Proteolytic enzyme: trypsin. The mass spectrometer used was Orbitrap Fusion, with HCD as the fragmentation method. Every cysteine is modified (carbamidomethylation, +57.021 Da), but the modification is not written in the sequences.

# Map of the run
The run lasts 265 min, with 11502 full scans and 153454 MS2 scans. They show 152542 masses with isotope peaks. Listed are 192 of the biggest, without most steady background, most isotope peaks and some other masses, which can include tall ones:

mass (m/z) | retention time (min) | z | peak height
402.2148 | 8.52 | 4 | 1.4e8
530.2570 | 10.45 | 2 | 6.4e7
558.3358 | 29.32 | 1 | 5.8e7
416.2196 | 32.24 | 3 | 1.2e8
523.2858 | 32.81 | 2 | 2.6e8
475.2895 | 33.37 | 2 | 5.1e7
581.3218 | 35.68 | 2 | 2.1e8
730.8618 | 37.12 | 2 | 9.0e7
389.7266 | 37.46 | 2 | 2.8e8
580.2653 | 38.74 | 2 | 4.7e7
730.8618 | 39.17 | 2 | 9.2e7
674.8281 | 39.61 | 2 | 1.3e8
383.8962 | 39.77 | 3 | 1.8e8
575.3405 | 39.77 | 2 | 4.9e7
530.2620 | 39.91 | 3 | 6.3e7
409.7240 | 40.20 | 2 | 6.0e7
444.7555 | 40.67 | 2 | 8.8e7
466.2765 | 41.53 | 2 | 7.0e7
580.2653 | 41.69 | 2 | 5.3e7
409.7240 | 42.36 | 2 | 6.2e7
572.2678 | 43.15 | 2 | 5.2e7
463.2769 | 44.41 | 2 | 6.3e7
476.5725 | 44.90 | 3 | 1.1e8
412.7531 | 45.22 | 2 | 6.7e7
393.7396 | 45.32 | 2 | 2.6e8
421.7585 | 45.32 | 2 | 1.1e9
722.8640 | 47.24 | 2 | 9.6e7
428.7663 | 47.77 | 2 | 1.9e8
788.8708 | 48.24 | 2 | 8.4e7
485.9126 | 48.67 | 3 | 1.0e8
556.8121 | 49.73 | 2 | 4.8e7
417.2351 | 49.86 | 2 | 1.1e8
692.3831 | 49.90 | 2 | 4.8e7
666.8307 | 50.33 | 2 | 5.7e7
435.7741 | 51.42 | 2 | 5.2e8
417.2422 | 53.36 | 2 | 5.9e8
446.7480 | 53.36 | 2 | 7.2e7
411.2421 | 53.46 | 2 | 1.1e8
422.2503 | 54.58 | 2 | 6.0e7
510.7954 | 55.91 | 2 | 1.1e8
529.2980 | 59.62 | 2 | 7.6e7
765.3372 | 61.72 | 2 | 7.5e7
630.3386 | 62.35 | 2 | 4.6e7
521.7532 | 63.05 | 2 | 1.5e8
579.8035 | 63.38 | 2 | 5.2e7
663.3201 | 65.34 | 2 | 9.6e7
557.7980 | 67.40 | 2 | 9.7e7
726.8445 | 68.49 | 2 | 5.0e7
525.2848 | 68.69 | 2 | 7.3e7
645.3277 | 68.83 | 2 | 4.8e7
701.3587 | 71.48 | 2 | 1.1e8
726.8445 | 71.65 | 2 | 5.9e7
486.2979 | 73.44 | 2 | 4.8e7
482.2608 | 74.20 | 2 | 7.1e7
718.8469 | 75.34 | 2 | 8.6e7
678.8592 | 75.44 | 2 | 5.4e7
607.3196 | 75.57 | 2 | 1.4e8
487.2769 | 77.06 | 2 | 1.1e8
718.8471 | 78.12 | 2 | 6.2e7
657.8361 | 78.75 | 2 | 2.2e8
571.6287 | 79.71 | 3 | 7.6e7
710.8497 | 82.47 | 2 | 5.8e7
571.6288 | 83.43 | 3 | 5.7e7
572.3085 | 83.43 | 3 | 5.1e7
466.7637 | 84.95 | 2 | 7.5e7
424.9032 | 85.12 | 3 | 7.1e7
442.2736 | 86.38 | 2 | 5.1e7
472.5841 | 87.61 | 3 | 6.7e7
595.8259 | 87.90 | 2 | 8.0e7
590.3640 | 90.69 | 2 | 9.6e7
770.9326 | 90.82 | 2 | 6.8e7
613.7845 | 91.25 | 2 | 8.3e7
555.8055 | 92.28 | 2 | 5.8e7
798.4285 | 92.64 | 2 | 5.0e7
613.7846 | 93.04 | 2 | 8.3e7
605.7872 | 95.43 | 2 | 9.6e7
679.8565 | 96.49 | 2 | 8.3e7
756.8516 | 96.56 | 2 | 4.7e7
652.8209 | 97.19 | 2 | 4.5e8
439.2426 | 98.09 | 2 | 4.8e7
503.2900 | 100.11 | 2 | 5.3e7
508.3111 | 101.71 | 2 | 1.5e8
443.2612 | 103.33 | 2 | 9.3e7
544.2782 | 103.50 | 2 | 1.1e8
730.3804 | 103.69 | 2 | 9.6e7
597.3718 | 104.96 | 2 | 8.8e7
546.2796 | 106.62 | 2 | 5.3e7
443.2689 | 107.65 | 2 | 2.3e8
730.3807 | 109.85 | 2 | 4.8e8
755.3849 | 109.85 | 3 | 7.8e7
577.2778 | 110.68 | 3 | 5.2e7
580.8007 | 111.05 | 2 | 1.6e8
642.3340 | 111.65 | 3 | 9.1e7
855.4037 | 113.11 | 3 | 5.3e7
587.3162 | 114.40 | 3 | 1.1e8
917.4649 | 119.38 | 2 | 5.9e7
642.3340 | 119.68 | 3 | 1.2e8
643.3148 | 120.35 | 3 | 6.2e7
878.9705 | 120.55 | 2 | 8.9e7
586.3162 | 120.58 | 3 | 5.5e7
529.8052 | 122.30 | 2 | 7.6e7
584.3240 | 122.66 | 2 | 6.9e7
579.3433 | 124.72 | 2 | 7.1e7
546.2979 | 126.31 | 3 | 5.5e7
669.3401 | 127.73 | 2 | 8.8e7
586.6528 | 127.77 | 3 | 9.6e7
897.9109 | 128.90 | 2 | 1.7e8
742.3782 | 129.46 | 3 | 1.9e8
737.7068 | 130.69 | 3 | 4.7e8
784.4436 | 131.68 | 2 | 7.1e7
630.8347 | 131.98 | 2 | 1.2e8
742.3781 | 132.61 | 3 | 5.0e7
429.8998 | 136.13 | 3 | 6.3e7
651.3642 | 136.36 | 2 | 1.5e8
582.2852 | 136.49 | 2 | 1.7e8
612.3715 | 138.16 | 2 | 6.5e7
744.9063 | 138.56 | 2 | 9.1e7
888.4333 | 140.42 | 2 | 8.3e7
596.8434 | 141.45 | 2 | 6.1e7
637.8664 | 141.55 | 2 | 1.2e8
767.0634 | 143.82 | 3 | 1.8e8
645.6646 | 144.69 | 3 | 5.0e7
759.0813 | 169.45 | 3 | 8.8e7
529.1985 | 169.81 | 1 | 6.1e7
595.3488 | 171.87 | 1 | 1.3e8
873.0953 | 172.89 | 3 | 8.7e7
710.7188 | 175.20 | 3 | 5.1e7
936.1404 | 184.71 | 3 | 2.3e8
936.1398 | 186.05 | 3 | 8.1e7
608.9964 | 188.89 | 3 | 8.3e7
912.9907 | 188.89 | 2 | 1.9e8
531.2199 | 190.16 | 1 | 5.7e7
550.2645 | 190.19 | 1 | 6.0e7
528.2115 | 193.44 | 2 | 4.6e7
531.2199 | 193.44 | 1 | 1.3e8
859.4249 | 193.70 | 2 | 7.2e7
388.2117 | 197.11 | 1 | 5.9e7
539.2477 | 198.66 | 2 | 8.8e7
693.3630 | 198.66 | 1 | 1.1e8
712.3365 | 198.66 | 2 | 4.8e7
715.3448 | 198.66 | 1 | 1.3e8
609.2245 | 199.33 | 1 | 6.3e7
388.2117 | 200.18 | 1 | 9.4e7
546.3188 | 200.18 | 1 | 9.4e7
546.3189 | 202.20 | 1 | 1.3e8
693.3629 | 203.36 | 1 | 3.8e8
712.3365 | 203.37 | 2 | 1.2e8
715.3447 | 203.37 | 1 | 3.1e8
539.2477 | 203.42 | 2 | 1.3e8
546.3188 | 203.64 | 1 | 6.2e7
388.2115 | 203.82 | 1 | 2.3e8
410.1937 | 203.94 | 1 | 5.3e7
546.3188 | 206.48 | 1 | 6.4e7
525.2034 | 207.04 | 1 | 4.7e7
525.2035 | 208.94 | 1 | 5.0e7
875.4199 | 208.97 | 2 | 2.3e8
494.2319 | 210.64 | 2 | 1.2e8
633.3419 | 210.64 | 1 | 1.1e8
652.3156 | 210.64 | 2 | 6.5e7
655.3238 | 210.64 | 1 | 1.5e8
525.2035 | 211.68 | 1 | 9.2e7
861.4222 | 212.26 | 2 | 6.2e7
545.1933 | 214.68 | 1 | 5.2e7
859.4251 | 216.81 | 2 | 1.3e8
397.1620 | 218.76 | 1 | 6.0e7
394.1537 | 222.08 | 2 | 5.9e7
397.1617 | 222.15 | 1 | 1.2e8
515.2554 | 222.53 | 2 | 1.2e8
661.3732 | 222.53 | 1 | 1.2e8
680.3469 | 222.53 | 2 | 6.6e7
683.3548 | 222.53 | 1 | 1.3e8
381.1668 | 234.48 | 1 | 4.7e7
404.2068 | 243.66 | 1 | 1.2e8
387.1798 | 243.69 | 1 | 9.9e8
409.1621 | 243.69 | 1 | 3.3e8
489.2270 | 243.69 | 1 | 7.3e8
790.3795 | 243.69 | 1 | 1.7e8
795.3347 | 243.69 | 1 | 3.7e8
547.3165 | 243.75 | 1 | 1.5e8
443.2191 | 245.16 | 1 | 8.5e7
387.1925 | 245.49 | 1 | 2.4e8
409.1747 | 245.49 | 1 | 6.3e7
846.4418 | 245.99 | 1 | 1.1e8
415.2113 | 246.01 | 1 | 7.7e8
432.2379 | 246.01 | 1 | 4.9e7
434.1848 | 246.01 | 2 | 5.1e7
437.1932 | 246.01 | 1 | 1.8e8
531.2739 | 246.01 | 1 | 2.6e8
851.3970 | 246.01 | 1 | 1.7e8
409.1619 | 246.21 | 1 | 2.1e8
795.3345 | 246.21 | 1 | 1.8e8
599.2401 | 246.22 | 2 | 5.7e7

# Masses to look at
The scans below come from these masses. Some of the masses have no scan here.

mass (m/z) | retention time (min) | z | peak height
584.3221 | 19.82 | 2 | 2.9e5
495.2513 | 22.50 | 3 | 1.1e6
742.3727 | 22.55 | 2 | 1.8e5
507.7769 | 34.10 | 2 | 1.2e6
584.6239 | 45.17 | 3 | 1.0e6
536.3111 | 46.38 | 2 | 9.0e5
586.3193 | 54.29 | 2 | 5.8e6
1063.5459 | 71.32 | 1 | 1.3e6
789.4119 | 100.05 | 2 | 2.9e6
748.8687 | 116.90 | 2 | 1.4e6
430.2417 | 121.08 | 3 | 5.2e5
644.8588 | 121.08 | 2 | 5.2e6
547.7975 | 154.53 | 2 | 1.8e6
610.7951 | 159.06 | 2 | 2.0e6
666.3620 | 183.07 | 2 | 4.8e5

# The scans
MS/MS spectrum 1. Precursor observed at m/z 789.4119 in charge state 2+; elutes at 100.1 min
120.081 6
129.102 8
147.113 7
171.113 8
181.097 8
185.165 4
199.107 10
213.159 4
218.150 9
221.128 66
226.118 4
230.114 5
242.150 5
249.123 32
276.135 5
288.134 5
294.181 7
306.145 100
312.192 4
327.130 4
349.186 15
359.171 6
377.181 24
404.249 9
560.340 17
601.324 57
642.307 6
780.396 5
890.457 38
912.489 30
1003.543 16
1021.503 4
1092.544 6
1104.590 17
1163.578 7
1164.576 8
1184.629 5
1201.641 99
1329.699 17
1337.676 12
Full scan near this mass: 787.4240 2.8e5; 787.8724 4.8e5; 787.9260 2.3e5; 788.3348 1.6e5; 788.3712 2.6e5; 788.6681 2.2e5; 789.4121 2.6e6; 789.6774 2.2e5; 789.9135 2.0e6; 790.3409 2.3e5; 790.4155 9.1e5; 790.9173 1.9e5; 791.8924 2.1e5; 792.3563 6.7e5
Annotated peaks: y9 = 1021.50 | y10 +A = 1092.54 | y11 +A = 1163.58 | b3 +ASA = 230.11 | y13-H2O = 1329.70 | precursor-NH3^2 = 780.40 | imm(F) = 120.08 | y11+i = 1164.58
Hits: {"ASAALAANQALFDGTR selected as M+1": "tentative", "LGATMTEIRSLGGGSK": "doubtful"}
Another sequence also explains some of the peaks.

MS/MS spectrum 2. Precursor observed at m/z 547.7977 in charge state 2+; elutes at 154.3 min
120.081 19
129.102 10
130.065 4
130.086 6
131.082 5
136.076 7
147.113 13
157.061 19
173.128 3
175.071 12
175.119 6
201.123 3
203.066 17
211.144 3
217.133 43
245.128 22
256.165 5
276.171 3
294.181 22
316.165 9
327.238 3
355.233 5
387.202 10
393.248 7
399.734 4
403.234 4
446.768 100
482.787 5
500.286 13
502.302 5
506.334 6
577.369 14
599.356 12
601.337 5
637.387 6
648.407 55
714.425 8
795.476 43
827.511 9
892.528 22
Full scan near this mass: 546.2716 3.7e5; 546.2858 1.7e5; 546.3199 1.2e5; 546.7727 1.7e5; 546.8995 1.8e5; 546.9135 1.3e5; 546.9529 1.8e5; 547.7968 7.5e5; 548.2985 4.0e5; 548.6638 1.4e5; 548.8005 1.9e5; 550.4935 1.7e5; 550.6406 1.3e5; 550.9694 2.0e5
Annotated peaks: y1 +K = 147.11 | y2 +F = 294.18 | y3 +V = 393.25 | y4 +L = 506.33 | y5 +A = 577.37 | y6 +A = 648.41 | y7 +F = 795.48 | y8 +P = 892.53 | y8^2 = 446.77 | b2 +SD = 203.07 | y1-H2O = 129.10 | y1-NH3 = 130.09 | y2-H2O = 276.17 | a2 = 175.07 | internal-PF-CO = 217.13 | internal-PF = 245.13 | internal-AAL = 256.17 | internal-PFA = 316.17 | internal-AALV = 355.23 | internal-PFAA = 387.20 | internal-FAAL = 403.23 | internal-PFAAL = 500.29 | internal-PFAALV = 599.36 | imm(F) = 120.08
Hits: {"SDPFAALVFK": "confident"}

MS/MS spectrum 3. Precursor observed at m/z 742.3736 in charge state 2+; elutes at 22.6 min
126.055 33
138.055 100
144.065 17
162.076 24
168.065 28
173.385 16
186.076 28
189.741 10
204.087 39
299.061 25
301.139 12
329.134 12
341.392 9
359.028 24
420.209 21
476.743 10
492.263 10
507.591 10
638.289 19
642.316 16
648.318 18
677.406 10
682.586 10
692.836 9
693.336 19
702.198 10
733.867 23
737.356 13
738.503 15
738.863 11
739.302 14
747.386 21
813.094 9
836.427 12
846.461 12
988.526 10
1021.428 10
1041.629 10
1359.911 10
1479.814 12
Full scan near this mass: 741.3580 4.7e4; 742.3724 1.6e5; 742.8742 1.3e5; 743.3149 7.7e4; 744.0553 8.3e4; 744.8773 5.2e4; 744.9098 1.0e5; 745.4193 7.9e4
Annotated peaks: y4 = 420.21 | y6 +VE = 648.32 | y7 +V = 747.39 | y8 +V = 846.46 | y9^2 +H = 492.26 | y12^2 +DAN = 642.32 | y13^2 +T = 692.84 | b6 = 638.29 | b7 +V = 737.36 | b8 +V = 836.43 | precursor-NH3^2 = 733.87
Hits: {"VTDANHVVVEGTDK": "confident"}

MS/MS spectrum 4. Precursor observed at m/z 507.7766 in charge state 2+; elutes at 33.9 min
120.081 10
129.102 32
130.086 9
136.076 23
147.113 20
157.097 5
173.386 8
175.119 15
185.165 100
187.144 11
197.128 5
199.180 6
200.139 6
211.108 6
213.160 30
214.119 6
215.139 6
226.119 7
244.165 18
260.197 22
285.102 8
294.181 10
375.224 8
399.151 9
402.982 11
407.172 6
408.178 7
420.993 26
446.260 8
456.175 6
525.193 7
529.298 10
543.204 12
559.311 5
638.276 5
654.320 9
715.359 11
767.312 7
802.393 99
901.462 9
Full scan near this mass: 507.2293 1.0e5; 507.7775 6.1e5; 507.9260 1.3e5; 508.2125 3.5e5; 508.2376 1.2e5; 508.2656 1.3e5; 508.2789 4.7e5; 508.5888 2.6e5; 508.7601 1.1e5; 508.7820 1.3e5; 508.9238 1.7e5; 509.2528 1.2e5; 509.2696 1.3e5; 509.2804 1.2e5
Annotated peaks: y1 +K = 147.11 | y2 +I = 260.20 | y3 +D = 375.22 | y4 +A = 446.26 | y7 +GPD = 715.36 | y8 +S = 802.39 | y9 +V = 901.46 | b2 +IV = 213.16 | y1-H2O = 129.10 | y1-NH3 = 130.09 | a2 = 185.17 | internal-PDAD = 399.15
Hits: {"IVSGPDADIK": "confident"}

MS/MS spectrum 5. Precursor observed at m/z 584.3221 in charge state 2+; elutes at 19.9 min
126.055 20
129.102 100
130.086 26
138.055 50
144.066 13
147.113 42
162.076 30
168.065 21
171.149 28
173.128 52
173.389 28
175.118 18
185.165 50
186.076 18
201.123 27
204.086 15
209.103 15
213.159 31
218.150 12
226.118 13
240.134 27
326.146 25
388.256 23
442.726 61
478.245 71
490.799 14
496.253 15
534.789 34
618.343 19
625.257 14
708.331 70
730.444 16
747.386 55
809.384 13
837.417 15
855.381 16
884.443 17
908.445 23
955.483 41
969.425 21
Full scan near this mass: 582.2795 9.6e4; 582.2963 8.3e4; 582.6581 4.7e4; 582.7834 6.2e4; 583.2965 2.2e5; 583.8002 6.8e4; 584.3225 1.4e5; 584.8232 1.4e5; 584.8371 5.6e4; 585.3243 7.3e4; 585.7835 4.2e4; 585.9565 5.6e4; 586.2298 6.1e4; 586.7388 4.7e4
Annotated peaks: y1 +K = 147.11 | y4 +GAL = 388.26 | y6 +TE = 618.34 | y7 +E = 747.39 | y8 +H = 884.44 | y8^2 = 442.73 | y9 +A = 955.48 | y9^2 = 478.25 | y10^2 +L = 534.79 | b2 +VL = 213.16 | b8 = 837.42 | b9 +A = 908.45 | y1-H2O = 129.10 | y1-NH3 = 130.09 | a2 = 185.17 | internal-AH = 209.10
Hits: {"VLAHETEGALK": "confident"}

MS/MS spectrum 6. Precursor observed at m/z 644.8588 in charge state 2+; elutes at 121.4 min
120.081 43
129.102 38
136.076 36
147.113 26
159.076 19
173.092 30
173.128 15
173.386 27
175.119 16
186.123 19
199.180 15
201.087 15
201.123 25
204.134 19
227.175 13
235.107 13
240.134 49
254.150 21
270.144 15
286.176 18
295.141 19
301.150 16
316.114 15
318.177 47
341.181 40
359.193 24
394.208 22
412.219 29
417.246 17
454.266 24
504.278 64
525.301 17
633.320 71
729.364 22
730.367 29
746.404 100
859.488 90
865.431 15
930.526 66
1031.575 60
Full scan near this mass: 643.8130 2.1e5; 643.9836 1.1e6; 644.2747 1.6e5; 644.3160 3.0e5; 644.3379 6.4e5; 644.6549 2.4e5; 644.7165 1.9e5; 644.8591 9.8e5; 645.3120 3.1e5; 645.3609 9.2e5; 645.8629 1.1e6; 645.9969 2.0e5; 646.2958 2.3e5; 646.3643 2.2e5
Annotated peaks: y1 +K = 147.11 | y2 +G = 204.13 | y3 +N = 318.18 | y4 +V = 417.25 | y5 +S = 504.28 | y6 +E = 633.32 | y7 +I = 746.40 | y8 +L = 859.49 | y9 +A = 930.53 | y10 +T = 1031.58 | b2 +AS = 159.08 | b4 +VT = 359.19 | y1-H2O = 129.10 | y2-H2O = 186.12 | y3-NH3 = 301.15 | b3-H2O = 240.13 | b4-H2O = 341.18 | b5-H2O = 412.22 | b6-H2O = 525.30 | internal-TA = 173.09 | internal-VT-CO = 173.13 | internal-LI-CO = 199.18 | internal-VT = 201.12 | internal-LI = 227.18 | internal-TAL = 286.18
Hits: {"ASVTALIESVNGK": "confident"}

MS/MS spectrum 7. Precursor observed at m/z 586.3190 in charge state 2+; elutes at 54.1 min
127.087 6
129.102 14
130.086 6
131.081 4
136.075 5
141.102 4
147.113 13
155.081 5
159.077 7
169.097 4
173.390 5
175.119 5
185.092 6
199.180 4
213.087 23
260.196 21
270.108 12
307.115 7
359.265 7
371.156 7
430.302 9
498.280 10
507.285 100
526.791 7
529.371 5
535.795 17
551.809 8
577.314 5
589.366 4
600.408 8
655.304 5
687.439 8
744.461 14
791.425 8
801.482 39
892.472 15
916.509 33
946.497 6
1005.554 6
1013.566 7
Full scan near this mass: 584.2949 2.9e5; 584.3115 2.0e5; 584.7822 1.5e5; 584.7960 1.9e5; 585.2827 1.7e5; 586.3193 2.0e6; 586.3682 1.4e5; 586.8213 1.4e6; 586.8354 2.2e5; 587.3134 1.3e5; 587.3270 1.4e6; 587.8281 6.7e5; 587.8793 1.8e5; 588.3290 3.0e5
Annotated peaks: y1 +K = 147.11 | y2 +L = 260.20 | y3 +V = 359.27 | y4 +A = 430.30 | y5 +V = 529.37 | y6 +A = 600.41 | y7 +S = 687.44 | y8 +G = 744.46 | y9 +G = 801.48 | y10 +D = 916.51 | y11 +P = 1013.57 | y11^2 = 507.29 | y12^2 +G = 535.80 | b2 +TG = 159.08 | b4 +PD = 371.16 | y1-H2O = 129.10 | y1-NH3 = 130.09 | y11-H2O^2 = 498.28 | y12-H2O^2 = 526.79 | a2 = 131.08 | precursor-H2O^2 = 577.31 | internal-GP-CO = 127.09 | internal-GP = 155.08 | internal-PD-CO = 185.09 | internal-PD = 213.09 | internal-GPD = 270.11
Hits: {"TGPDGGSAVAVLK": "confident"}

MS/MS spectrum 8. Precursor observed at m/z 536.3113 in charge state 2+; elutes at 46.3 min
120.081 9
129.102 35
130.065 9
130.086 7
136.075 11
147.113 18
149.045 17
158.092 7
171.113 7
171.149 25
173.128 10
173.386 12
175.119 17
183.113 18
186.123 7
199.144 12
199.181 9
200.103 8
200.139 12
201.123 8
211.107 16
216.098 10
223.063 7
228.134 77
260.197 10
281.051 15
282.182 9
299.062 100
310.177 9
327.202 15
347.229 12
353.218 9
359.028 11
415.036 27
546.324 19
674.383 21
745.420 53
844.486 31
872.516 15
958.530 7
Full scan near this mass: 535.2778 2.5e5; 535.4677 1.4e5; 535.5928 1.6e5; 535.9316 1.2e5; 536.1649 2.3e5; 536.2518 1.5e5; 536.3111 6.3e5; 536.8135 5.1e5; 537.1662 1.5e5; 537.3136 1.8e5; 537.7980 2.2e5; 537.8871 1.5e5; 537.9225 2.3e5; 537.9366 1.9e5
Annotated peaks: y1 +K = 147.11 | y2 +L = 260.20 | y3 +S = 347.23 | y5 +AQ = 546.32 | y6 +Q = 674.38 | y7 +A = 745.42 | y8 +V = 844.49 | y9 +N = 958.53 | b2 +LN = 228.13 | b3 +V = 327.20 | y1-H2O = 129.10 | y1-NH3 = 130.09 | b2-NH3 = 211.11 | b3-NH3 = 310.18 | a2 = 200.14 | internal-VA = 171.11 | internal-SL-CO = 173.13 | internal-SL-H2O = 183.11 | internal-AQ = 200.10 | internal-SL = 201.12 | internal-QS = 216.10
Hits: {"LNVAQAQSLK": "confident"}

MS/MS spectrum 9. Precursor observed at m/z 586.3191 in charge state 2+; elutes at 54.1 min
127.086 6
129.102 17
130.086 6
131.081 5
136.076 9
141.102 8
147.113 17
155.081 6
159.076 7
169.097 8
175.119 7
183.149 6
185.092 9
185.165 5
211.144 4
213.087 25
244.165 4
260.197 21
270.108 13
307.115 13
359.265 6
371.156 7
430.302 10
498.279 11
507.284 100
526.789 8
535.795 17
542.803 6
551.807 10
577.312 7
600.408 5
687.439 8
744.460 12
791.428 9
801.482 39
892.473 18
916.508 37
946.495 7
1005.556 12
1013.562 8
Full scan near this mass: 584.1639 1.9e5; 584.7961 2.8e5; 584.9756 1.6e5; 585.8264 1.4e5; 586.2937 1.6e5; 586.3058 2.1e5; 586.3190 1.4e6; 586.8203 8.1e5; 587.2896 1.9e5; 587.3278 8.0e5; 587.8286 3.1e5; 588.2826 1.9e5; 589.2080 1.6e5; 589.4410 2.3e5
Same precursor as scan 7 and at about the same time. Recurring here: that scan's y6, y7, y8, y9, y10, y11, y11^2 and y12^2.
Annotated peaks: y1 +K = 147.11 | y2 +L = 260.20 | y3 +V = 359.27 | y4 +A = 430.30 | y6 +AV = 600.41 | y7 +S = 687.44 | y8 +G = 744.46 | y9 +G = 801.48 | y10 +D = 916.51 | y11 +P = 1013.56 | y11^2 = 507.28 | y12^2 +G = 535.80 | b2 +TG = 159.08 | b4 +PD = 371.16 | y1-H2O = 129.10 | y1-NH3 = 130.09 | y11-H2O^2 = 498.28 | y12-H2O^2 = 526.79 | a2 = 131.08 | precursor-H2O^2 = 577.31 | internal-GP-CO = 127.09 | internal-GP = 155.08 | internal-PD-CO = 185.09 | internal-PD = 213.09 | internal-GPD = 270.11
Hits: {"TGPDGGSAVAVLK": "confident"}

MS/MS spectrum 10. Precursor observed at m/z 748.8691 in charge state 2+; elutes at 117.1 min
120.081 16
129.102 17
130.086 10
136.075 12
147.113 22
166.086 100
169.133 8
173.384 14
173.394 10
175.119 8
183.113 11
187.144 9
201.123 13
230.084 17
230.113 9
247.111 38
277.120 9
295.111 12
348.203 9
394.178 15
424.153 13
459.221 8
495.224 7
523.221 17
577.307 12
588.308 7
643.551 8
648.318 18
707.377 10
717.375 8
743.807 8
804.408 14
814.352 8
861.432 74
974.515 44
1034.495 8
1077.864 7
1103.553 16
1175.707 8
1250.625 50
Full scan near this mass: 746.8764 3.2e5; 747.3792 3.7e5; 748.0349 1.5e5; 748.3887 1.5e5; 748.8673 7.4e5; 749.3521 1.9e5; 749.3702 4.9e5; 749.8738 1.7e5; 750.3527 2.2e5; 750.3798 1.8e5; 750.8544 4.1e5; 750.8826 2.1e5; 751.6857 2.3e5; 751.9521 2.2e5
Annotated peaks: y1 +K = 147.11 | y6 = 648.32 | y8 +GV = 804.41 | y9 +G = 861.43 | y10 +I = 974.52 | y11 +E = 1103.55 | y12 +F = 1250.63 | b2 +VM(+15.99) = 247.11 | b3 +F = 394.18 | b4 +E = 523.22 | y1-H2O = 129.10 | y1-NH3 = 130.09 | y2-NH3 = 201.12 | b2-CH4SO = 183.11 | b4-CH4SO = 459.22 | a4 = 495.22 | internal-FE = 277.12 | internal-M(+15.99)F = 295.11 | internal-M(+15.99)FE = 424.15 | imm(F) = 120.08
Hits: {"VM(+15.99)FEIGGVSEDVAK": "confident"}

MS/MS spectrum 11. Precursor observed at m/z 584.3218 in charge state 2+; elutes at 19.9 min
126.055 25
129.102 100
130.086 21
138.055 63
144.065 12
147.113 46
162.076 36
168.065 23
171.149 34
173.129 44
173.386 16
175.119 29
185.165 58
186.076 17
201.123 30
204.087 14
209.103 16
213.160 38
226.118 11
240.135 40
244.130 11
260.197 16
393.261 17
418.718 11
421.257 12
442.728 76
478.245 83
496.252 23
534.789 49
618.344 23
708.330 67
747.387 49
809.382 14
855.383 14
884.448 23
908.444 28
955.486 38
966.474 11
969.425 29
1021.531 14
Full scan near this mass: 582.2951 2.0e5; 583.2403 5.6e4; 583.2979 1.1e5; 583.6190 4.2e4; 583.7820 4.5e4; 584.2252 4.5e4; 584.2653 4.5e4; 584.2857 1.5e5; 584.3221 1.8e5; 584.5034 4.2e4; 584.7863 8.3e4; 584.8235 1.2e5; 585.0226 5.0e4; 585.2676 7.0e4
The same precursor as scan 5 and at about the same time. Recurring here: that scan's y1, y6, y7, y8, y8^2, y9, y9^2 and y10^2.
Annotated peaks: y1 +K = 147.11 | y2 +L = 260.20 | y6 = 618.34 | y7 +E = 747.39 | y8 +H = 884.45 | y8^2 = 442.73 | y9 +A = 955.49 | y9^2 = 478.25 | y10^2 +L = 534.79 | b2 +VL = 213.16 | b4 +AH = 421.26 | b9 = 908.44 | b10 +L = 1021.53 | y1-H2O = 129.10 | y1-NH3 = 130.09 | a2 = 185.17 | a4 = 393.26 | internal-AH = 209.10
Hits: {"VLAHETEGALK": "confident"}

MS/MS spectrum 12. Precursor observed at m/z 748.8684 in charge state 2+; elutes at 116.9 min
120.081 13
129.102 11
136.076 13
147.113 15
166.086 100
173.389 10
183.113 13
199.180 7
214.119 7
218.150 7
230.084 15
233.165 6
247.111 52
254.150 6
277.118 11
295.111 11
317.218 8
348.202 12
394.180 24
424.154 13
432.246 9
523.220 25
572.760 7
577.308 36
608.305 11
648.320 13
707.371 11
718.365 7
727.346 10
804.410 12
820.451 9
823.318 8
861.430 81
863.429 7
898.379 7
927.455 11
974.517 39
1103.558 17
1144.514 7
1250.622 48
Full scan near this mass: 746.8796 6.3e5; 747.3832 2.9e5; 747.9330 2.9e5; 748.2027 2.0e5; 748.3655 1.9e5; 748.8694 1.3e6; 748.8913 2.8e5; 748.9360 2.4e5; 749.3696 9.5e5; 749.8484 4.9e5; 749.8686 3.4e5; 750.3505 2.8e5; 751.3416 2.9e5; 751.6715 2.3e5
The same precursor as scan 10 and at about the same time. Shared peaks include scan 10's b4, y1, y6, y8, y9, y10, y11 and y12.
Annotated peaks: y1 +K = 147.11 | y2 +A = 218.15 | y3 +V = 317.22 | y4 +D = 432.25 | y6 +SE = 648.32 | y8 +GV = 804.41 | y9 +G = 861.43 | y10 +I = 974.52 | y11 +E = 1103.56 | y12 +F = 1250.62 | b2 +VM(+15.99) = 247.11 | b3 +F = 394.18 | b4 +E = 523.22 | y1-H2O = 129.10 | b2-CH4SO = 183.11 | internal-GGV = 214.12 | internal-FE = 277.12 | internal-M(+15.99)F = 295.11 | internal-M(+15.99)FE = 424.15 | imm(F) = 120.08
Hits: {"VM(+15.99)FEIGGVSEDVAK": "confident"}

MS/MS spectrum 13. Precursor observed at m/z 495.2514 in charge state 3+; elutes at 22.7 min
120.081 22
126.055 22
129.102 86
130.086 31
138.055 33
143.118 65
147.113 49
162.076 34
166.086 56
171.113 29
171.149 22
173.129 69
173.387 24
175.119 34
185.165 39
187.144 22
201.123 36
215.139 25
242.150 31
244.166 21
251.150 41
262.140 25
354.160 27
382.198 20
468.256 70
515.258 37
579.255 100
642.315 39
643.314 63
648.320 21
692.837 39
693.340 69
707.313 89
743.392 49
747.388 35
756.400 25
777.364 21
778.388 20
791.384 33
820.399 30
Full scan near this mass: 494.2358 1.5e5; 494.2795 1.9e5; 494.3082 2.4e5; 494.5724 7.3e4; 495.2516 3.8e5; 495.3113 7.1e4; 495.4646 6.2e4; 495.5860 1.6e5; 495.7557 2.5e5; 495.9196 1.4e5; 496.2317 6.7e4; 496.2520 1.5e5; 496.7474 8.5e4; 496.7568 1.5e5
The same neutral mass as scan 3, at another charge and at about the same time. Shared peaks include that scan's y6, y7, y12^2 and y13^2.
Annotated peaks: y1 +K = 147.11 | y2 +D = 262.14 | y6 = 648.32 | y7 +V = 747.39 | y12^2 = 642.32 | y13^2 +T = 692.84 | b2 +VT = 201.12 | b9^2 = 468.26 | y1-H2O = 129.10 | y1-NH3 = 130.09 | a2 = 173.13
Hits: {"VTDANHVVVEGTDK": "confident"}

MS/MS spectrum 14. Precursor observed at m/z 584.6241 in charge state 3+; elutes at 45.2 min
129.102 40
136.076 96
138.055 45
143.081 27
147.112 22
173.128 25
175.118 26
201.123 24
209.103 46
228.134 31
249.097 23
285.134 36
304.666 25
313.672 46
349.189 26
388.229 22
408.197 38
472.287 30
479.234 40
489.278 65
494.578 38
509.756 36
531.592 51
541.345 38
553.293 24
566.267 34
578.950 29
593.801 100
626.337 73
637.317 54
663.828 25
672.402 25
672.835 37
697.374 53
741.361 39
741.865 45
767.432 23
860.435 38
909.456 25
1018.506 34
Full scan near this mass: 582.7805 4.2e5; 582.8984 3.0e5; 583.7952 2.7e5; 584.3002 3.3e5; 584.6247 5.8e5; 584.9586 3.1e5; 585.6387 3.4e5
Annotated peaks: y1 +R = 175.12 | y3 +VN = 388.23 | y4 +T = 489.28 | y5 +H = 626.34 | y5^2 = 313.67 | y6 +A = 697.37 | y6^2 = 349.19 | y7 +Y = 860.44 | y9 +GT = 1018.51 | y9^2 = 509.76 | y11^2 +PA = 593.80 | y12^2 +S = 637.32 | y13^2 +A = 672.84 | y14^2 +H = 741.36 | y14^3 = 494.58 | b1 +(+43.01)-V = 143.08 | b3 +QH = 408.20 | b4 +A = 479.23 | b5 +S = 566.27 | y5-H2O^2 = 304.67 | y13-H2O^2 = 663.83 | precursor-NH3^3 = 578.95 | internal-TV-CO = 173.13 | internal-TV = 201.12 | internal-HA = 209.10 | imm(Y) = 136.08 | y14^2+i = 741.87
Hits: {"(+43.01)-VQHASPAGTYAHTVNR": "fairly confident"}

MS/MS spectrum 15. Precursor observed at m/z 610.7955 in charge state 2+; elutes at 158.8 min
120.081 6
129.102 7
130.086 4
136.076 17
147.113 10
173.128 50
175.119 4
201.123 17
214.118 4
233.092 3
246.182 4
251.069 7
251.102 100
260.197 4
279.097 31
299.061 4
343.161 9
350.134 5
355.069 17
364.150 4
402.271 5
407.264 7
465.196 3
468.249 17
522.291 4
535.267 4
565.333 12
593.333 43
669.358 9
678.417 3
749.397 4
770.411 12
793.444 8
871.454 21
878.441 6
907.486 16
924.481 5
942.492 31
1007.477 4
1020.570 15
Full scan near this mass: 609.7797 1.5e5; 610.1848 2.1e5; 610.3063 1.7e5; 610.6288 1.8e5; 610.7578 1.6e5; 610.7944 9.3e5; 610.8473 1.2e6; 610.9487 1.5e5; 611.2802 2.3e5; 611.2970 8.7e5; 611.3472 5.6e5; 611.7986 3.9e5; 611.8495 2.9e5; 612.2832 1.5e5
Annotated peaks: y1 +K = 147.11 | y2 +L = 260.20 | y3 +F = 407.26 | y4 +D = 522.29 | y5 +F = 669.36 | y6 +T = 770.41 | y7 +T = 871.45 | y8 +A = 942.49 | b2 +DY = 279.10 | b3 +A = 350.13 | y1-H2O = 129.10 | y1-NH3 = 130.09 | y8-H2O = 924.48 | a2 = 251.10 | internal-TFD = 364.15 | internal-TTFD = 465.20 | imm(F) = 120.08 | imm(Y) = 136.08
Hits: {"DYATTFDFLK": "confident"}

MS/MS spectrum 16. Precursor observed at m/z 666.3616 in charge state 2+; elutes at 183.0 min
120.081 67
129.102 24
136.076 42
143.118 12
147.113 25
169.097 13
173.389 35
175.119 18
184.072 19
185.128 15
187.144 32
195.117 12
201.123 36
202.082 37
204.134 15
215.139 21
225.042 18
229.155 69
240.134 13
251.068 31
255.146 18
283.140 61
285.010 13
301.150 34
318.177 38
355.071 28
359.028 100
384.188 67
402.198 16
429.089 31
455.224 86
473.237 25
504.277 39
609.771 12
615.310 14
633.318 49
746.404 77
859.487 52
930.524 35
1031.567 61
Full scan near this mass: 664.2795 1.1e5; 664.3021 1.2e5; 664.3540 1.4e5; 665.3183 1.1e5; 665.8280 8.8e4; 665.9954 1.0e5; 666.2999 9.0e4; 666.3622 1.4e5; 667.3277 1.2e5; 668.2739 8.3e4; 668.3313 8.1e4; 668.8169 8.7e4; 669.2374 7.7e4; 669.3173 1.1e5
Against scan 6, this peptide measures about 43.01 Da heavier. The peaks in common include that scan's y2, y3, y5, y6, y7, y8, y9 and y10. Shifted by that mass: that scan's b2 to 202.08, b4 to 402.20.
Annotated peaks: y1 +K = 147.11 | y2 +G = 204.13 | y3 +N = 318.18 | y5 +SV = 504.28 | y6 +E = 633.32 | y7 +I = 746.40 | y8 +L = 859.49 | y9 +A = 930.52 | y10 +T = 1031.57 | b2 +(+43.01)-AS = 202.08 | b3 +V = 301.15 | b4 +T = 402.20 | b5 +A = 473.24 | y1-H2O = 129.10 | y6-H2O = 615.31 | b2-H2O = 184.07 | b3-H2O = 283.14 | b4-H2O = 384.19 | b5-H2O = 455.22 | internal-AL = 185.13 | internal-VT = 201.12
Hits: {"(+43.01)-ASVTALIESVNGK": "fairly confident"}

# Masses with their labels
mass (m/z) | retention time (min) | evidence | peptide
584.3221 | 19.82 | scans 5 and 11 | VLAHETEGALK
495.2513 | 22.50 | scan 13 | VTDANHVVVEGTDK
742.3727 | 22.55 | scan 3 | VTDANHVVVEGTDK
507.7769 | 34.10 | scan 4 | IVSGPDADIK
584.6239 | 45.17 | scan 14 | (+43.01)-VQHASPAGTYAHTVNR
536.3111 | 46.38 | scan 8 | LNVAQAQSLK
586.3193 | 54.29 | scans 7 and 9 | TGPDGGSAVAVLK
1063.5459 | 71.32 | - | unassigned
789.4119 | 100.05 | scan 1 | ASAALAANQALFDGTR selected as M+1 (uncertain)
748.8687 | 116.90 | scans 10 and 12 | VM(+15.99)FEIGGVSEDVAK
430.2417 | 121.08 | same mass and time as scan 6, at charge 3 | ASVTALIESVNGK
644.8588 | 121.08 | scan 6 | ASVTALIESVNGK
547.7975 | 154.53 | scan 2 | SDPFAALVFK
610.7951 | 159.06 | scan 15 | DYATTFDFLK
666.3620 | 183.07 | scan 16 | (+43.01)-ASVTALIESVNGK